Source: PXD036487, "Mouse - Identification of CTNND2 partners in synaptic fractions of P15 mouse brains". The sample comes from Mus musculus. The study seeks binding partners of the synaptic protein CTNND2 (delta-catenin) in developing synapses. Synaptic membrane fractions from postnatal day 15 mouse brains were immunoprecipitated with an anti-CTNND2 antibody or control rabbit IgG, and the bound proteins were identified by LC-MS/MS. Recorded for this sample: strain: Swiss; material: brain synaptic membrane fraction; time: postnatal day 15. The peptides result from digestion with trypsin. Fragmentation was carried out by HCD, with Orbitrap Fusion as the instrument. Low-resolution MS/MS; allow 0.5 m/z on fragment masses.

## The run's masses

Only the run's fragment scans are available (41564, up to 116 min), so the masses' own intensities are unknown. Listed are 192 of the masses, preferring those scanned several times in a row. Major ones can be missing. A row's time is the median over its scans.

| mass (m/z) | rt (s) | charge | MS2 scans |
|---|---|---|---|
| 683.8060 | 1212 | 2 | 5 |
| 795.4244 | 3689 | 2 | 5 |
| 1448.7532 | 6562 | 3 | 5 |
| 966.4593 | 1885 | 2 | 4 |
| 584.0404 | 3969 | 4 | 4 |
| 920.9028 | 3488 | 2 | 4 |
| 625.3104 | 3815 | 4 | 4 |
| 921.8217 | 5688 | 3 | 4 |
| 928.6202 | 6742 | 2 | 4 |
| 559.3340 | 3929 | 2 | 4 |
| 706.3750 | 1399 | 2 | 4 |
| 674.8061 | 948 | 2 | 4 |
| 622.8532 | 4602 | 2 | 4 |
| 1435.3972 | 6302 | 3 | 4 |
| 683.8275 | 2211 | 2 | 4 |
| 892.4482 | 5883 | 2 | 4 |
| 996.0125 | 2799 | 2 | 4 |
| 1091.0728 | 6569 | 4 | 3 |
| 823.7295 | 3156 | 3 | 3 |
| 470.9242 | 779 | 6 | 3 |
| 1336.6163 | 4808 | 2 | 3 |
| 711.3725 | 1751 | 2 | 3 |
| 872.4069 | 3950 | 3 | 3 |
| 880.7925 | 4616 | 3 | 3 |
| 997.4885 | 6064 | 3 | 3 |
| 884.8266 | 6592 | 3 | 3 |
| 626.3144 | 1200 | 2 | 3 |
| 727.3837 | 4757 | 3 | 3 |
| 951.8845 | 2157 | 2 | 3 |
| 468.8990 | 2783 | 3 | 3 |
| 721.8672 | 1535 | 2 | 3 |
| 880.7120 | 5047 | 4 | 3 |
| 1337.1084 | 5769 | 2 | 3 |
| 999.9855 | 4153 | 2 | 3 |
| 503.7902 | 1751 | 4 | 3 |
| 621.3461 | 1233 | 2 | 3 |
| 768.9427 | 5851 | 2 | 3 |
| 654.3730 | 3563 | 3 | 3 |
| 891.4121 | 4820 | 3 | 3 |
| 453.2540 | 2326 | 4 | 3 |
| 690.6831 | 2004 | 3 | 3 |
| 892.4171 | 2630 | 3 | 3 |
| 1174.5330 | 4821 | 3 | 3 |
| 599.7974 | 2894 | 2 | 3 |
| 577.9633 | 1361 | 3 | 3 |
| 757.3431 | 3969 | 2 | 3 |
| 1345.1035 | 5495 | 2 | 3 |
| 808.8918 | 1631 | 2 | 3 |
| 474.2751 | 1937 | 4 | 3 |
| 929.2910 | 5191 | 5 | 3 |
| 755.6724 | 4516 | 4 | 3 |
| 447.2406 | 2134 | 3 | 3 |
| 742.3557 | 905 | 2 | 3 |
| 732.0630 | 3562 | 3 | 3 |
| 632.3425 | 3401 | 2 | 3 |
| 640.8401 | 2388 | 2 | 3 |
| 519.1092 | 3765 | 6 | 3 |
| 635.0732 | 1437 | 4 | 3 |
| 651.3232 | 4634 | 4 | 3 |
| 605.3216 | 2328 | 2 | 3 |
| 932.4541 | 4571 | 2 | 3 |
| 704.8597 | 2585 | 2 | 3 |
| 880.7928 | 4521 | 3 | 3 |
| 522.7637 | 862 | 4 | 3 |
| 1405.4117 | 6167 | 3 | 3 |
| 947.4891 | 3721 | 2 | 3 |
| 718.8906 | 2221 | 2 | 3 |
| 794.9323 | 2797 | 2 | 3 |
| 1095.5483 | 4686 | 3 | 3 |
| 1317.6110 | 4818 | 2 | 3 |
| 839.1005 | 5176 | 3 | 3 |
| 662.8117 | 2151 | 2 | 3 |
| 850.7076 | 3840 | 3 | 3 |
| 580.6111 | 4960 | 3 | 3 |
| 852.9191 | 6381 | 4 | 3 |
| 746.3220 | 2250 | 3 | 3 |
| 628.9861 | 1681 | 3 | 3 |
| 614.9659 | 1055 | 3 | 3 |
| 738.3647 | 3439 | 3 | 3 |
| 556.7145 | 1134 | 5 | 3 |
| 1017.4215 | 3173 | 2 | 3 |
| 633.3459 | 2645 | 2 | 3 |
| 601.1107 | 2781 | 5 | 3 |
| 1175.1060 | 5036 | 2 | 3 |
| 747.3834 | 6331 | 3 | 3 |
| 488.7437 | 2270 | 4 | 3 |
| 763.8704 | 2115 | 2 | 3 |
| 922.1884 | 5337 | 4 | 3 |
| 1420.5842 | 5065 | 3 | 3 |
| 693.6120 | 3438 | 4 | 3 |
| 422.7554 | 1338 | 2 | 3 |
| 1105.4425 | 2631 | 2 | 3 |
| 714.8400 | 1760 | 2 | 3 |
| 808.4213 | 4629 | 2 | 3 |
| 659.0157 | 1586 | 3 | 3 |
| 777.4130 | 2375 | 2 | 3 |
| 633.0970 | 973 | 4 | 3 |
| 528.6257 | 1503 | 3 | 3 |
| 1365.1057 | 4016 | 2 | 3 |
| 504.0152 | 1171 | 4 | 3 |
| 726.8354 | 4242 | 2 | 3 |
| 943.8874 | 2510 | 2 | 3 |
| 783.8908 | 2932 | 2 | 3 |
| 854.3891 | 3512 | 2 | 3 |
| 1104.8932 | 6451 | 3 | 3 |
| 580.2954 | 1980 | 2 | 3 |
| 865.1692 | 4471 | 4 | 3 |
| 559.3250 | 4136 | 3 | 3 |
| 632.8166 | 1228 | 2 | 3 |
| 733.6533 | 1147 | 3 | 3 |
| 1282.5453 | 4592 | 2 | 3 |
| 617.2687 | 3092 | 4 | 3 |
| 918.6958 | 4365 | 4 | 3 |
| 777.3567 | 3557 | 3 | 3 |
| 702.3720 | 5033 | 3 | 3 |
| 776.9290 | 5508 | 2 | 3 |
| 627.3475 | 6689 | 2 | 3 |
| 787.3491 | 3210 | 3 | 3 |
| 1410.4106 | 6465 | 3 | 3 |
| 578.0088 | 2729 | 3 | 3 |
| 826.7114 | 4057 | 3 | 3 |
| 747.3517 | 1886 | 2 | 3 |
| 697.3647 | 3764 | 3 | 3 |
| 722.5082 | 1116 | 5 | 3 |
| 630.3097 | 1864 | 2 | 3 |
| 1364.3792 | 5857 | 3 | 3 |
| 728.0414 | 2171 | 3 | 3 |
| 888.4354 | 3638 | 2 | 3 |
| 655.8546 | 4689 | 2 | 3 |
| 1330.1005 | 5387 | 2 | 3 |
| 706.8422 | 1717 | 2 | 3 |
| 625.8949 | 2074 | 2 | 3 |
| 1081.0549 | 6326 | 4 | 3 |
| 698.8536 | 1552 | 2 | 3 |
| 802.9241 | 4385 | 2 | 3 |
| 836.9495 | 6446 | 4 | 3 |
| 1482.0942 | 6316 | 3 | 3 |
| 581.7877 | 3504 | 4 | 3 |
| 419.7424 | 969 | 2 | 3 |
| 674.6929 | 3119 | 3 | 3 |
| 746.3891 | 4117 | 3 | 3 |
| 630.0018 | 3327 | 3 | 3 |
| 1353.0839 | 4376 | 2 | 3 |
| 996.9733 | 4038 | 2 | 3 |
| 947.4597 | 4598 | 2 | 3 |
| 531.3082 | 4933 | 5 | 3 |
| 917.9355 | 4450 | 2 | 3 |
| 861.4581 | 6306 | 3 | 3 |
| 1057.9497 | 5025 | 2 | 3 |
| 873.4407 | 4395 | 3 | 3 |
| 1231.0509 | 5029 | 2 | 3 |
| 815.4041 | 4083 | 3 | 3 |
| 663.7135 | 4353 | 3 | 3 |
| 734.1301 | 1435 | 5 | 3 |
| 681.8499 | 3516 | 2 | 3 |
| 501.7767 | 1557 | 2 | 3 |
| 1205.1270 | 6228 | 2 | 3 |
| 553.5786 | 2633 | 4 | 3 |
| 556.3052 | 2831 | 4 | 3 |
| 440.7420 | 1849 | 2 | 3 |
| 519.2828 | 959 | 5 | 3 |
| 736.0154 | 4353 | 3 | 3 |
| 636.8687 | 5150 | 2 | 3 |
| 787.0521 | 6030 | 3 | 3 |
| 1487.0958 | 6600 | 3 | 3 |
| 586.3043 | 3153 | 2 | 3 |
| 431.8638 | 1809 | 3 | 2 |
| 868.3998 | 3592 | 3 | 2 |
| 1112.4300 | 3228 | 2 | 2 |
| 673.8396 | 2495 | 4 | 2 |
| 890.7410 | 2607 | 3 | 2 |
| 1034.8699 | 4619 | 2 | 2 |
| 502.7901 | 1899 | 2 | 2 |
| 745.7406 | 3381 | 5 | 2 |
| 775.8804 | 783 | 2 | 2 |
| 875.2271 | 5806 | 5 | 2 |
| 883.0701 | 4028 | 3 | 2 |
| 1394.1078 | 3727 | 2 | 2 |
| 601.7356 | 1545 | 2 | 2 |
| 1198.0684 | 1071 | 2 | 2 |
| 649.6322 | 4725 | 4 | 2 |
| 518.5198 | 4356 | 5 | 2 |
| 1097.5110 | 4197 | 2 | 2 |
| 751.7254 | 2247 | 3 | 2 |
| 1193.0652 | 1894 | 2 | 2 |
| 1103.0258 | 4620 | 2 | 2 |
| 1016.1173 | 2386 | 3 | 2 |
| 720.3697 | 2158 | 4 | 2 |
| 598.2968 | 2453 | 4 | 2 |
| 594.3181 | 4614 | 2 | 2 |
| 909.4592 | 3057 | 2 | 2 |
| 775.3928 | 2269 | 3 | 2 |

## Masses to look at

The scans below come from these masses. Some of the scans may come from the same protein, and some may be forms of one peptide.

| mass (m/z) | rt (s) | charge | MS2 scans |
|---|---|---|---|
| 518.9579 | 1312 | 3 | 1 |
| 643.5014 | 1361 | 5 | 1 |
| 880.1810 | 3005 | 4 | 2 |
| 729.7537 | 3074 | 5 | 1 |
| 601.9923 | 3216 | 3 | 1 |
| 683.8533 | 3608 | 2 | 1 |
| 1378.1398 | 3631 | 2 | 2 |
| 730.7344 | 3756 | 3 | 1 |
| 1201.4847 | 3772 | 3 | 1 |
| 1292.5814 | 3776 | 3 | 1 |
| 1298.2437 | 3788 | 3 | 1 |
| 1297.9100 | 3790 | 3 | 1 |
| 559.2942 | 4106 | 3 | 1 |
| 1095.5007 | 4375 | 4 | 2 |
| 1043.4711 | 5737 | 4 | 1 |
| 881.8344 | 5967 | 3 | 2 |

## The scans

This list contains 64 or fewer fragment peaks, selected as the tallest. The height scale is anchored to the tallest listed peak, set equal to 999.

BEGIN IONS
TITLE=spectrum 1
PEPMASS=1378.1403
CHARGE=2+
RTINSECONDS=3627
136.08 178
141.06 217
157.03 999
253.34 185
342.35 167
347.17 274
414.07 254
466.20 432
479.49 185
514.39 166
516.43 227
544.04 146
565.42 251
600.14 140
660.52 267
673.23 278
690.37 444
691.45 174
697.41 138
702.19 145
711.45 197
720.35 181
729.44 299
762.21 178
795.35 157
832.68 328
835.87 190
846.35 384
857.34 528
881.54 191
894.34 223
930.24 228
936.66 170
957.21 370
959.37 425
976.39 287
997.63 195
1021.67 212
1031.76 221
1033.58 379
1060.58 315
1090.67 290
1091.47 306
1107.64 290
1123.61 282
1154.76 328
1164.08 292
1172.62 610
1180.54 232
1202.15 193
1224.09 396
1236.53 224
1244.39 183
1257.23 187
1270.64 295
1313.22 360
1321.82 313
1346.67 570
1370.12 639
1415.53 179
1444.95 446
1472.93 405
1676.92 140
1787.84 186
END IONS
Annotated peaks: 466.20 [y3 +YRK], 565.42 [y4 +V], 1107.64 [y9], 1236.53 [y10 +E], 1033.58 [y19^2+], 1321.82 [y24^2+], 690.37 [b6], 976.39 [b9 +GQT], 660.52 [y5-H2O], 1090.67 [y9-NH3], 881.54 [y16-H2O^2+], 673.23 [b6-NH3], 729.44 [b7-H2O], 857.34 [b8-H2O], 959.37 [b9-NH3], 1370.12 [parent-NH3^2+], 136.08 [imm Y], 691.45 [b6 13C]
Interpretation: (+42.01)-AQGNNYGQTSNGVADESPNMLVYRK
How sure: 90%
Source protein: Regulator of G-protein signaling 7 (Rgs7, O54829)

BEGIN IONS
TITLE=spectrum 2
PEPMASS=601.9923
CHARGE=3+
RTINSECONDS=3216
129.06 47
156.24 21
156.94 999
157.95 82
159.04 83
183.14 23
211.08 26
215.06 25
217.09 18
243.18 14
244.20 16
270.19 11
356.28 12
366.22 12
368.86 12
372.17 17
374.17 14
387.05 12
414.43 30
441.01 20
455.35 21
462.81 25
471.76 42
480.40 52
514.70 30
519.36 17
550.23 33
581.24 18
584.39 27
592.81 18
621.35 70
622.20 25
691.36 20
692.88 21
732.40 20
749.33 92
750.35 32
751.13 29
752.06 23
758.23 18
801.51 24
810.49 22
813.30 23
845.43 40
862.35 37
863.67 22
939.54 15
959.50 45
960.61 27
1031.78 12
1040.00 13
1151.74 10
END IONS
Annotated peaks: 550.23 [y4], 621.35 [y5 +A], 749.33 [y6 +Q], 862.35 [y7 +L], 959.50 [y8 +P], 480.40 [y8^2+], 374.17 [b3 +KNM], 845.43 [b7], 156.94 [y1-H2O], 732.40 [y6-NH3], 215.06 [a2], 622.20 [y5 13C], 750.35 [y6 13C], 960.61 [y8 13C]
Interpretation: KNMKELTPLQAMMLR
How sure: 99%
Source protein: WW domain-binding protein 11 (Wbp11, Q923D5)

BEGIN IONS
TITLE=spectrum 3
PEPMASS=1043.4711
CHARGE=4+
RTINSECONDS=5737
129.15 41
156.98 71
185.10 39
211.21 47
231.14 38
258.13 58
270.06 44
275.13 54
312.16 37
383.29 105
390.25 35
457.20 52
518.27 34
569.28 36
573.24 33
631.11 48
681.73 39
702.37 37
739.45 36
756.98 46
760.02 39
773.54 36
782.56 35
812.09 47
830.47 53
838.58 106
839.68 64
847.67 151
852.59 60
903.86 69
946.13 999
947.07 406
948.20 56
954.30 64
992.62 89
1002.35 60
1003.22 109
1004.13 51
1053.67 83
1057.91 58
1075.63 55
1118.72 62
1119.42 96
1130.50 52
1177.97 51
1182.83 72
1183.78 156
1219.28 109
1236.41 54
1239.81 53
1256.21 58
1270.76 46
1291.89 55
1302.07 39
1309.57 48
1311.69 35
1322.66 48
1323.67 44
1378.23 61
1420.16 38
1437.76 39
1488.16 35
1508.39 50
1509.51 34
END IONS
Annotated peaks: 275.13 [y2 +QK], 390.25 [y3 +D], 518.27 [y4 +K], 1322.66 [y11], 946.13 [y16^2+], 1239.81 [y21^2+], 185.10 [b2 +LA], 573.24 [b5 +MEQ], 702.37 [b6 +E], 830.47 [b7 +Q], 739.45 [b13^2+], 847.67 [b15^2+ +SE], 903.86 [b16^2+ +I], 258.13 [y2-NH3], 838.58 [b15-H2O^2+], 1323.67 [y11 13C]
Interpretation: LAMEQEQMGKDESSEIEMTIPGLDWGMEEVMQKDQK
How sure: 99%
Source protein: pre-mRNA 3' end processing protein WDR33 (Wdr33, Q8K4P0)

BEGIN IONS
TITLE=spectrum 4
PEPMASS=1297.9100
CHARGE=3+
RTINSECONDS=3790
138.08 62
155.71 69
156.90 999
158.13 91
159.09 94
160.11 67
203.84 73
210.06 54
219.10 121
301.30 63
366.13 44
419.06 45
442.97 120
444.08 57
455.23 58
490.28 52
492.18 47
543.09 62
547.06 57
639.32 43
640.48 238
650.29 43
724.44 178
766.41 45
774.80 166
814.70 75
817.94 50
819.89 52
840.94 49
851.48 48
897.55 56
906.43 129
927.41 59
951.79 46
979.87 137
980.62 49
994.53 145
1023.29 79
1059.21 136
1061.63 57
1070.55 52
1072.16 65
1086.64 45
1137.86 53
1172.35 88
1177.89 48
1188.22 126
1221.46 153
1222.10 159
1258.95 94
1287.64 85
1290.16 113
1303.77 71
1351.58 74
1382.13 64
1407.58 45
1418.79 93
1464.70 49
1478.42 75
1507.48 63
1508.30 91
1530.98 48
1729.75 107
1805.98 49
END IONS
Annotated peaks: 979.87 [y9], 490.28 [y9^2+], 640.48 [y12^2+ +QAT], 724.44 [y14^2+ +PA], 774.80 [y15^2+ +T], 1177.89 [y22^2+], 1221.46 [y23^2+ +S], 814.70 [y23^3+], 1407.58 [y26^2+ +EED], 219.10 [b2 +AM(+15.99)], 547.06 [b5 +AQE], 1172.35 [b21^2+], 1530.98 [y15-H2O]
Interpretation: AM(+15.99)AQEDSESLEEDSSSEEEDETPAQATPLGRLPQAK
How sure: 90%
Source protein: Treacle protein (Tcof1, O08784)

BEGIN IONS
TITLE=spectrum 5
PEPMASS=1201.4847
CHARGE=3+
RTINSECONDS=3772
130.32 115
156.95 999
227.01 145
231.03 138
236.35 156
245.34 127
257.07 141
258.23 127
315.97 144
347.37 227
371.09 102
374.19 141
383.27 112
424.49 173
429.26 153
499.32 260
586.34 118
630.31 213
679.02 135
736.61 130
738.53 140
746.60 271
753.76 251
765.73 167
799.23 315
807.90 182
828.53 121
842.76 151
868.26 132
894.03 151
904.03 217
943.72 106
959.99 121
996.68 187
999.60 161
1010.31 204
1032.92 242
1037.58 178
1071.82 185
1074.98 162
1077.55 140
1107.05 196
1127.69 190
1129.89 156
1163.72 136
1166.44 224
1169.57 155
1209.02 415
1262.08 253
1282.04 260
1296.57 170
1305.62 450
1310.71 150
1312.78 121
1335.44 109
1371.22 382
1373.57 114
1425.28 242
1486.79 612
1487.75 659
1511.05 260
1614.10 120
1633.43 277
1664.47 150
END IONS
Annotated peaks: 347.37 [y3 +AEK], 1296.57 [y12], 1425.28 [y13 +E], 1373.57 [y24^2+], 1486.79 [y26^2+ +PE], 630.31 [b6], 371.09 [b4-NH3], 499.32 [b5-H2O], 1511.05 [b27-H2O^2+], 842.76 [b15^2+ or y15^2+]
Interpretation: MAGQEIPEEGREVEEFSEEEDADDSDDSEAEK at M+1
How sure: 60%
Source protein: WW domain-binding protein 11 (Wbp11, Q923D5), if the peptide is right

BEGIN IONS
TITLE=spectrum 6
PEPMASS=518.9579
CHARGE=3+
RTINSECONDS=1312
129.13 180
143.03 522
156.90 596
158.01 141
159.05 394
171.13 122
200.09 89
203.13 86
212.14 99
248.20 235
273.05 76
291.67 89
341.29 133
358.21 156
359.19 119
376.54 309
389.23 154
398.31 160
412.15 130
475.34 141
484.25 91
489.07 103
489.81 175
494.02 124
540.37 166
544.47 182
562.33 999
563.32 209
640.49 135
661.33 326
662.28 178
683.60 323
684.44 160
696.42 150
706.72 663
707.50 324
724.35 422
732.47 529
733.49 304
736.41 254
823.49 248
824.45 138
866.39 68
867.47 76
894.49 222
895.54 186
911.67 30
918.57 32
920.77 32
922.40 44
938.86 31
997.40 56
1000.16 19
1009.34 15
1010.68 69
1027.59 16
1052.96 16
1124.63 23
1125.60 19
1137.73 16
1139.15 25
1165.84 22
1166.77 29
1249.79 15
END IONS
Annotated peaks: 248.20 [y2 +TK], 475.34 [y4 +VQ], 562.33 [y5 +S], 661.33 [y6 +V], 732.47 [y7 +A], 918.57 [y9 +SV], 706.72 [y14^2+], 143.03 [b2 +AA], 540.37 [b6], 724.35 [b8 +PS], 823.49 [b9 +V], 412.15 [b9^2+], 894.49 [b10 +A], 129.13 [y1-H2O], 358.21 [y3-H2O], 212.14 [a3], 563.32 [y5 13C], 662.28 [y6 13C], 733.49 [y7 13C], 824.45 [b9 13C]
Interpretation: AAPRSGPSVAVSVQTK
How sure: 99%
Source protein: WW domain-binding protein 11 (Wbp11, Q923D5)

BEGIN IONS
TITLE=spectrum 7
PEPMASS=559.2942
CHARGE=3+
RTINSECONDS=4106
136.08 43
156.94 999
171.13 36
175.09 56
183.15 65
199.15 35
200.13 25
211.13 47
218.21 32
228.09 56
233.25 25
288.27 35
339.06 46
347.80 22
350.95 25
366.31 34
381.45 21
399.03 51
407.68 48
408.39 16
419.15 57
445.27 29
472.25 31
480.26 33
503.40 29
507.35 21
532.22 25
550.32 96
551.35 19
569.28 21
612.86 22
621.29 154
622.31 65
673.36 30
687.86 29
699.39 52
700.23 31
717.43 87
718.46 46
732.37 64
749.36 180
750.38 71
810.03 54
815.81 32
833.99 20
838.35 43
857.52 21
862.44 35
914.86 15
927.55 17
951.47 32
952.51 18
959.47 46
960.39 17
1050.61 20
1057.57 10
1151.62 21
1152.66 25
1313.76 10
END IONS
Against scan 2, the neutral mass is about 128.09 Da lighter. The peaks in common include that scan's y4, y5, y6, y7, y8 and y8^2+. Shifted by that mass: that scan's b7 to 717.43 (b6 here).
Annotated peaks: 175.09 [y1 +R], 288.27 [y2 +L], 419.15 [y3 +M], 550.32 [y4 +M], 621.29 [y5 +A], 749.36 [y6 +Q], 862.44 [y7 +L], 959.47 [y8 +P], 480.26 [y8^2+], 717.43 [b6], 407.68 [b7^2+ +P], 927.55 [b8 +L], 156.94 [y1-H2O], 532.22 [y4-H2O], 732.37 [y6-NH3], 228.09 [b2-H2O], 699.39 [b6-H2O], 551.35 [y4 13C], 622.31 [y5 13C], 718.46 [b6 13C], 750.38 [y6 13C], 960.39 [y8 13C]
Interpretation: NMKELTPLQAMMLR
How sure: 99%
Source protein: WW domain-binding protein 11 (Wbp11, Q923D5)

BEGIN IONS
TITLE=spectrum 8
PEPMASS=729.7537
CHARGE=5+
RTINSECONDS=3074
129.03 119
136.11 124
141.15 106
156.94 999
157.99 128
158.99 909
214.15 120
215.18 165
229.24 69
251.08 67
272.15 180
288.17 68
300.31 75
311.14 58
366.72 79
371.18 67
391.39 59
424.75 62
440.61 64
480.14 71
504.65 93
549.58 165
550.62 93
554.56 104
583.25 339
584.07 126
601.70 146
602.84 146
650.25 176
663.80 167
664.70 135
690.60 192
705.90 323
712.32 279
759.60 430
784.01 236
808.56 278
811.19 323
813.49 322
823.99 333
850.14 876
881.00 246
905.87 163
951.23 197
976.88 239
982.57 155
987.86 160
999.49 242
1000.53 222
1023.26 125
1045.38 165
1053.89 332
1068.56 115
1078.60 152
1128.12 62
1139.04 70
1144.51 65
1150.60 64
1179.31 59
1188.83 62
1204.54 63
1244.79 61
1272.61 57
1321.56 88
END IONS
Annotated peaks: -
Interpretation: unknown

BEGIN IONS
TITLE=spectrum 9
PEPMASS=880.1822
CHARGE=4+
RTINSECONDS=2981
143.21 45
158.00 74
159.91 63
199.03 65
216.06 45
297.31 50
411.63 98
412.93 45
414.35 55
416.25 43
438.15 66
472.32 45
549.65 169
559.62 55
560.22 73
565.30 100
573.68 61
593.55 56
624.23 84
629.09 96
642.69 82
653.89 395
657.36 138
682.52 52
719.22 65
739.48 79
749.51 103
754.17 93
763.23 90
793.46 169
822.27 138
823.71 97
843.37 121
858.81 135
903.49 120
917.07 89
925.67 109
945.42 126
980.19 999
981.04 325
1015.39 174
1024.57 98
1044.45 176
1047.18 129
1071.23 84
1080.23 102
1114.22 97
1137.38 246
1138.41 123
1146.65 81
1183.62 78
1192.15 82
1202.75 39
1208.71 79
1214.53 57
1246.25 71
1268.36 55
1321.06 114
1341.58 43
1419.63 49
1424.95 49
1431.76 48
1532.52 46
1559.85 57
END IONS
Annotated peaks: 822.27 [y7], 411.63 [y7^2+], 980.19 [y17^2+], 653.89 [y17^3+], 1044.45 [y18^2+ +Q], 1137.38 [y20^2+ +DA], 216.06 [b2 +KS], 903.49 [b9], 1146.65 [b11 +EN], 573.68 [b11^2+], 1431.76 [b14 +VDA], 158.00 [y1-NH3], 199.03 [b2-NH3], 1015.39 [b10-NH3]
Interpretation: KSPSSESEAENVDAQPQSTVRPEEIPPIPENR
How sure: 90%
Source protein: Peptidyl-prolyl cis-trans isomerase G (Ppig, A2AR02)

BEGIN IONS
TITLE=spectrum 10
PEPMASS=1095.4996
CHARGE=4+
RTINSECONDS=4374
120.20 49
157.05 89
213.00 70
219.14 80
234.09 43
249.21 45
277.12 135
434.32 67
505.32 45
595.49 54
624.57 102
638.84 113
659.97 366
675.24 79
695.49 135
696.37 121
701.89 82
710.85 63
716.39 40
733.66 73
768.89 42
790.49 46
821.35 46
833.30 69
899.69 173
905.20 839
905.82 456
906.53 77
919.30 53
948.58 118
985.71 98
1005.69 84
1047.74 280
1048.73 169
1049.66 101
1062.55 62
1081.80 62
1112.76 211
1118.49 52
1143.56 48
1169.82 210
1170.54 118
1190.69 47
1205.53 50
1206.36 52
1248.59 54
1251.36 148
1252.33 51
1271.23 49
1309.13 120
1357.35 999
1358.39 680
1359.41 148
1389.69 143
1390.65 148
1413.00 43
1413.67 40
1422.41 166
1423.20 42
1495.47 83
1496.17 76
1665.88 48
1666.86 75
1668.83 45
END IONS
Annotated peaks: 234.09 [y2 +SK], 434.32 [y4 +SI], 505.32 [y5 +A], 675.24 [y7 +AV], 1062.55 [y10 +EEE], 1190.69 [y11 +K], 1047.74 [y20^2+], 1112.76 [y21^2+ +E], 1169.82 [y22^2+ +N(+0.98)], 1251.36 [y23^2+ +Y], 1309.13 [y24^2+ +D], 1357.35 [y25^2+ +P], 905.82 [y25^3+], 1422.41 [y26^2+ +E], 948.58 [y26^3+], 1495.47 [y27^2+ +F], 1118.49 [b10], 624.57 [b11^2+ +E], 659.97 [b12^2+ +A], 1389.69 [b13 +A], 695.49 [b13^2+], 768.89 [b14^2+ +F], 1665.88 [b15 +E], 833.30 [b15^2+], 120.20 [imm F], 1390.65 [b13 13C]
Interpretation: LSSDLTRETDEAAFEPDYN(+0.98)ESDSESNVSVKEEEAVASISK
How sure: 35%
Other possibilities: LSSDLTRETDEAAFEPDYNESDSESNVSVKEEEAVASISK at M+1, probability 25%; LSSDLTRETDEAAFEPDYNESDSESN(+0.98)VSVKEEEAVASISK, probability 25%
Source protein: E3 ubiquitin-protein ligase RBBP6 (Rbbp6, P97868), if the peptide is right

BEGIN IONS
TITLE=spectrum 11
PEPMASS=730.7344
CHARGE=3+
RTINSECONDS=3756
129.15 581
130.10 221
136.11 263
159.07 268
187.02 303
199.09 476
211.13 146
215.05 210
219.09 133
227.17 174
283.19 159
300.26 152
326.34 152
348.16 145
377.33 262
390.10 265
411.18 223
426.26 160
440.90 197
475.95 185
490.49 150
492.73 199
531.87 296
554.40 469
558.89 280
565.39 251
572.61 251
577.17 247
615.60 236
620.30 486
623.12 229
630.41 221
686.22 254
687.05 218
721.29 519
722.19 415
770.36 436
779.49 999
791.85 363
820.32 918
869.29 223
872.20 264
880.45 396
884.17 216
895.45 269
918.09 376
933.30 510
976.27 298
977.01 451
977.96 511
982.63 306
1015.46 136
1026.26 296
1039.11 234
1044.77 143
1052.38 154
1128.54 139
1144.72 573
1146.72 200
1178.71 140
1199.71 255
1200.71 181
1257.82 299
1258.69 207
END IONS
Annotated peaks: 348.16 [y4], 620.30 [y7 +GNT], 721.29 [y8 +T], 820.32 [y9 +V], 933.30 [y10 +I], 982.63 [y19^2+], 1039.11 [y20^2+ +I], 227.17 [b2 +LI], 426.26 [b4 +QA], 1144.72 [b10], 1257.82 [b11 +L], 686.22 [b12^2+ +I], 129.15 [y1-H2O], 199.09 [a2], 1258.69 [b11 13C]
Interpretation: LIQAVRDNSFLIVTGNTGSGK
How sure: 99%
Source protein: Probable ATP-dependent RNA helicase DHX40 (Dhx40, Q6PE54)

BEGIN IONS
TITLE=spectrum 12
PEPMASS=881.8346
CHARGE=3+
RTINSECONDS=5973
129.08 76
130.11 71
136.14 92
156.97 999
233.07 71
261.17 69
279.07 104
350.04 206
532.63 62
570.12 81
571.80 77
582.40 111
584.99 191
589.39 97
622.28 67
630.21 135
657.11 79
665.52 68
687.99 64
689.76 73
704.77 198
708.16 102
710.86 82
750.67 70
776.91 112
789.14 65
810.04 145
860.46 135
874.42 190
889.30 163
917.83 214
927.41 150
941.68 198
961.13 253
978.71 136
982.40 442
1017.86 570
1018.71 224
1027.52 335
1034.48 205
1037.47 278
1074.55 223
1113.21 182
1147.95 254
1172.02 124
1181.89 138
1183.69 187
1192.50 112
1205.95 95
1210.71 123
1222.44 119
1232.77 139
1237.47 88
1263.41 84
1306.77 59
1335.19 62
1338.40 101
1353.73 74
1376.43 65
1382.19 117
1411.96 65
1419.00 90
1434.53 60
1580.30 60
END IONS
Annotated peaks: 589.39 [y11^2+], 874.42 [y16^2+], 982.40 [y18^2+ +SE], 1017.86 [y19^2+ +A], 1074.55 [y20^2+ +L], 1147.95 [y21^2+ +F], 279.07 [b2 +YD], 350.04 [b3 +A], 1210.71 [b11], 129.08 [y1-H2O], 1192.50 [b22^2+ or b11-H2O], 136.14 [imm Y]
Interpretation: YDAFLASESLIKQIPRILGPGLNK
How sure: 99%
Source protein: Large ribosomal subunit protein uL1 (Rpl10a, P53026)

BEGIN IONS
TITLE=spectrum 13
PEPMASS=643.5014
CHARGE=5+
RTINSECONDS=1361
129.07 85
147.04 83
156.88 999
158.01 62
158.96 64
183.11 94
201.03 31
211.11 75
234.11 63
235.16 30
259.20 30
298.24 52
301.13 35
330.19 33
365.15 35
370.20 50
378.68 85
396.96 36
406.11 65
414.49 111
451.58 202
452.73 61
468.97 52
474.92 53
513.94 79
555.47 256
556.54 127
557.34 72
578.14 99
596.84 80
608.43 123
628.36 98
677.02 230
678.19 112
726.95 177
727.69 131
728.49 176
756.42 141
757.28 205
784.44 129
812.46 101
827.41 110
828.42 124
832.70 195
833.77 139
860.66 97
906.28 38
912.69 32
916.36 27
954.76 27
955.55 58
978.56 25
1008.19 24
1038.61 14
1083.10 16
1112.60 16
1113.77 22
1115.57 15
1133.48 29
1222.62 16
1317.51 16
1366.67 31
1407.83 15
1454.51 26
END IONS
Annotated peaks: 147.04 [y1 +K], 756.42 [y7], 378.68 [y7^2+], 955.55 [y9 +AQ], 513.94 [y10^2+ +A], 1113.77 [y11 +S], 677.02 [y14^2+ +PAA], 812.46 [y17^2+ +EAA], 234.11 [b5^2+], 156.88 [b5^3+], 827.41 [b9], 414.49 [b9^2+], 860.66 [b17^2+], 129.07 [y1-H2O], 259.20 [y2-NH3], 628.36 [y13^2+ or y19^3+]
Interpretation: GKGHSGSSEESSDSEEEAAPAASAAQAKPALEK
How sure: 90%
Source protein: Treacle protein (Tcof1, O08784)

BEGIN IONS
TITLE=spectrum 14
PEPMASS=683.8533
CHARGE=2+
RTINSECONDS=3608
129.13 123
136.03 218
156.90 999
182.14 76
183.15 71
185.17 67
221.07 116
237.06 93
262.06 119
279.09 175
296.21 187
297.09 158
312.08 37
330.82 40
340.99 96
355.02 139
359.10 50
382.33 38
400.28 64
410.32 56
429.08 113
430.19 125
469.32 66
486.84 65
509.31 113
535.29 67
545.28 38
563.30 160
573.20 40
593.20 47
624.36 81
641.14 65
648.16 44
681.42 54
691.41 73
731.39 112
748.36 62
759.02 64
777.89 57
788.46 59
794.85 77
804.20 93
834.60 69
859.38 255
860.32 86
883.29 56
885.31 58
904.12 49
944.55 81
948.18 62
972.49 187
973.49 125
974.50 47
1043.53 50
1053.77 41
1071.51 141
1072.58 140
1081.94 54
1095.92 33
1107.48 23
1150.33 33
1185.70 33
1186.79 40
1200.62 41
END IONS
Annotated peaks: 182.14 [y1 +Y], 296.21 [y2 +N], 400.28 [b4], 563.30 [b5 +Y], 731.39 [b7 +PA], 859.38 [b8 +Q], 430.19 [b8^2+], 972.49 [b9 +L], 1071.51 [b10 +V], 1185.70 [b11 +N], 279.09 [y2-NH3], 382.33 [b4-H2O], 545.28 [b5-H2O], 535.29 [a5], 1043.53 [a10], 136.03 [imm Y], 860.32 [b8 13C], 973.49 [b9 13C]
Interpretation: KDGVYPAQLVNY
How sure: 99%
Source protein: Huntingtin-interacting protein 1-related protein (Hip1r, Q9JKY5)

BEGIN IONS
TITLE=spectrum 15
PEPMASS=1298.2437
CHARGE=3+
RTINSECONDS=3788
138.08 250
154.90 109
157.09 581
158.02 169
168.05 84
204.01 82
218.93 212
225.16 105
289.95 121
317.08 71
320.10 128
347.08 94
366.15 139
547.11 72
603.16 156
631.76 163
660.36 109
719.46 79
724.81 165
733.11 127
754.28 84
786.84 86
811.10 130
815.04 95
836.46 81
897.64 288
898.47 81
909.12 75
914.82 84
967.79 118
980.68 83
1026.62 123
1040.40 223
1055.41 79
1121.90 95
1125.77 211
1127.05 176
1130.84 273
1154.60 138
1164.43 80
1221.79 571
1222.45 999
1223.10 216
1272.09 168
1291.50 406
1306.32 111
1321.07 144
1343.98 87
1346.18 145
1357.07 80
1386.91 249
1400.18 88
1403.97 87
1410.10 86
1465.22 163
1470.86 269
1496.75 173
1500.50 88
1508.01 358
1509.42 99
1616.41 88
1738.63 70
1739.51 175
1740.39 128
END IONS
Compared with scan 4, the neutral mass is about 1.00 Da heavier. The peaks in common include that scan's b2, b5, y23^2+ and y23^3+.
Annotated peaks: 347.08 [y3 +Q(+0.98)AK], 980.68 [y9], 897.64 [y17^2+], 1026.62 [y19^2+ +EE], 1221.79 [y23^2+], 815.04 [y23^3+], 1343.98 [y25^2+ +ED], 1508.01 [y28^2+ +SLE], 1616.41 [y30^2+ +SE], 1738.63 [y32^2+ +ED], 218.93 [b2 +AM(+15.99)], 289.95 [b3 +A], 547.11 [b5 +QE], 1222.45 [b22^2+], 1125.77 [y21-H2O^2+], 1496.75 [b28-H2O^2+]
Interpretation: AM(+15.99)AQEDSESLEEDSSSEEEDETPAQATPLGRLPQ(+0.98)AK
How sure: 70%
Source protein: Treacle protein (Tcof1, O08784), if the peptide is right

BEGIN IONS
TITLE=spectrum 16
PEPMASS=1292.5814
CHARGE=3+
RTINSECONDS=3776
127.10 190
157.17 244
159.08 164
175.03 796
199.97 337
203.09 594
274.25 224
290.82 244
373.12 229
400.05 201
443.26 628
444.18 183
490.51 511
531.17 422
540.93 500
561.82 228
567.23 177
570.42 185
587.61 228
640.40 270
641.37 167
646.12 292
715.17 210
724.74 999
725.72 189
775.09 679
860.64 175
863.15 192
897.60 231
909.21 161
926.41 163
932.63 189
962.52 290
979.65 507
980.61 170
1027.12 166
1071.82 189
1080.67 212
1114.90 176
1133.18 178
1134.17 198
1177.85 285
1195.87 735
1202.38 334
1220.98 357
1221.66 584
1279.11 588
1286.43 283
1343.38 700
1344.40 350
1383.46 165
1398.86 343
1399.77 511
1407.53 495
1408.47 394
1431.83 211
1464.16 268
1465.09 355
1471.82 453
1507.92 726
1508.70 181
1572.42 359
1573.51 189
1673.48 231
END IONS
Compared with scan 4, this peptide measures about 15.99 Da lighter. Shared peaks include that scan's y9, y9^2+, y12^2+, y14^2+, y15^2+, y22^2+, y23^2+ and y26^2+. Moved by the same mass: that scan's b2 to 203.09, b5 to 531.17.
Annotated peaks: 443.26 [y4], 979.65 [y9], 490.51 [y9^2+], 1080.67 [y10 +T], 540.93 [y10^2+], 640.40 [y12^2+ +QA], 724.74 [y14^2+ +PA], 775.09 [y15^2+ +T], 1134.17 [y21^2+], 1177.85 [y22^2+ +S], 1220.98 [y23^2+ +S], 1343.38 [y25^2+ +ED], 1407.53 [y26^2+ +E], 1464.16 [y27^2+ +L], 1507.92 [y28^2+ +S], 1572.42 [y29^2+ +E], 1673.48 [y31^2+ +DS], 203.09 [b2 +AM], 274.25 [b3 +A], 531.17 [b5 +QE], 646.12 [b6 +D], 1398.86 [b26^2+], 962.52 [y9-NH3], 715.17 [b7-H2O], 175.03 [a2], 444.18 [y4 13C], 980.61 [y9 13C]
Interpretation: AMAQEDSESLEEDSSSEEEDETPAQATPLGRLPQAK
How sure: 99%
Source protein: Treacle protein (Tcof1, O08784)

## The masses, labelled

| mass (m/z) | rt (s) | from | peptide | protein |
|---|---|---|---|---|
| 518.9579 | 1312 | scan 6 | AAPRSGPSVAVSVQTK | Wbp11 |
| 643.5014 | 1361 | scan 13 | GKGHSGSSEESSDSEEEAAPAASAAQAKPALEK | Tcof1 |
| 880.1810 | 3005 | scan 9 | KSPSSESEAENVDAQPQSTVRPEEIPPIPENR | Ppig |
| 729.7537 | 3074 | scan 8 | unknown | - |
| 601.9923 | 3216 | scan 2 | KNMKELTPLQAMMLR | Wbp11 |
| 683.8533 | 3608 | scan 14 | KDGVYPAQLVNY | Hip1r |
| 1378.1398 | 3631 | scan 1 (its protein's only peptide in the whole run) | (+42.01)-AQGNNYGQTSNGVADESPNMLVYRK | Rgs7 (rests on one peptide) |
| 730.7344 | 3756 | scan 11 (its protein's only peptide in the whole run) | LIQAVRDNSFLIVTGNTGSGK | Dhx40 (rests on one peptide) |
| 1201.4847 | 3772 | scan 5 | MAGQEIPEEGREVEEFSEEEDADDSDDSEAEK at M+1 (uncertain) | Wbp11, if the peptide is right |
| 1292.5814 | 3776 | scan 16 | AMAQEDSESLEEDSSSEEEDETPAQATPLGRLPQAK | Tcof1 |
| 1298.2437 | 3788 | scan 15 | AM(+15.99)AQEDSESLEEDSSSEEEDETPAQATPLGRLPQ(+0.98)AK (uncertain) | Tcof1, if the peptide is right |
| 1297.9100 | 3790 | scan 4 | AM(+15.99)AQEDSESLEEDSSSEEEDETPAQATPLGRLPQAK | Tcof1 |
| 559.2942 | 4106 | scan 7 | NMKELTPLQAMMLR | Wbp11 |
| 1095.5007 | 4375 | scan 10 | LSSDLTRETDEAAFEPDYN(+0.98)ESDSESNVSVKEEEAVASISK (only a guess) | Rbbp6, if the peptide is right |
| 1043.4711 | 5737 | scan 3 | LAMEQEQMGKDESSEIEMTIPGLDWGMEEVMQKDQK | Wdr33 |
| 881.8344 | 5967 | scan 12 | YDAFLASESLIKQIPRILGPGLNK | Rpl10a |

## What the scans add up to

- Scans 2, 6 and 7: 3 peptides of WW domain-binding protein 11 (Wbp11, Q923D5). These scans cover residues 322-336 and 611-626 of its 641 residues. Scan 5 may belong here too.
- Scans 4, 13 and 16: 2 peptides of Treacle protein (Tcof1, O08784). These scans cover residues 525-557 and 656-691 of its 1320 residues. Scan 15 may belong here too.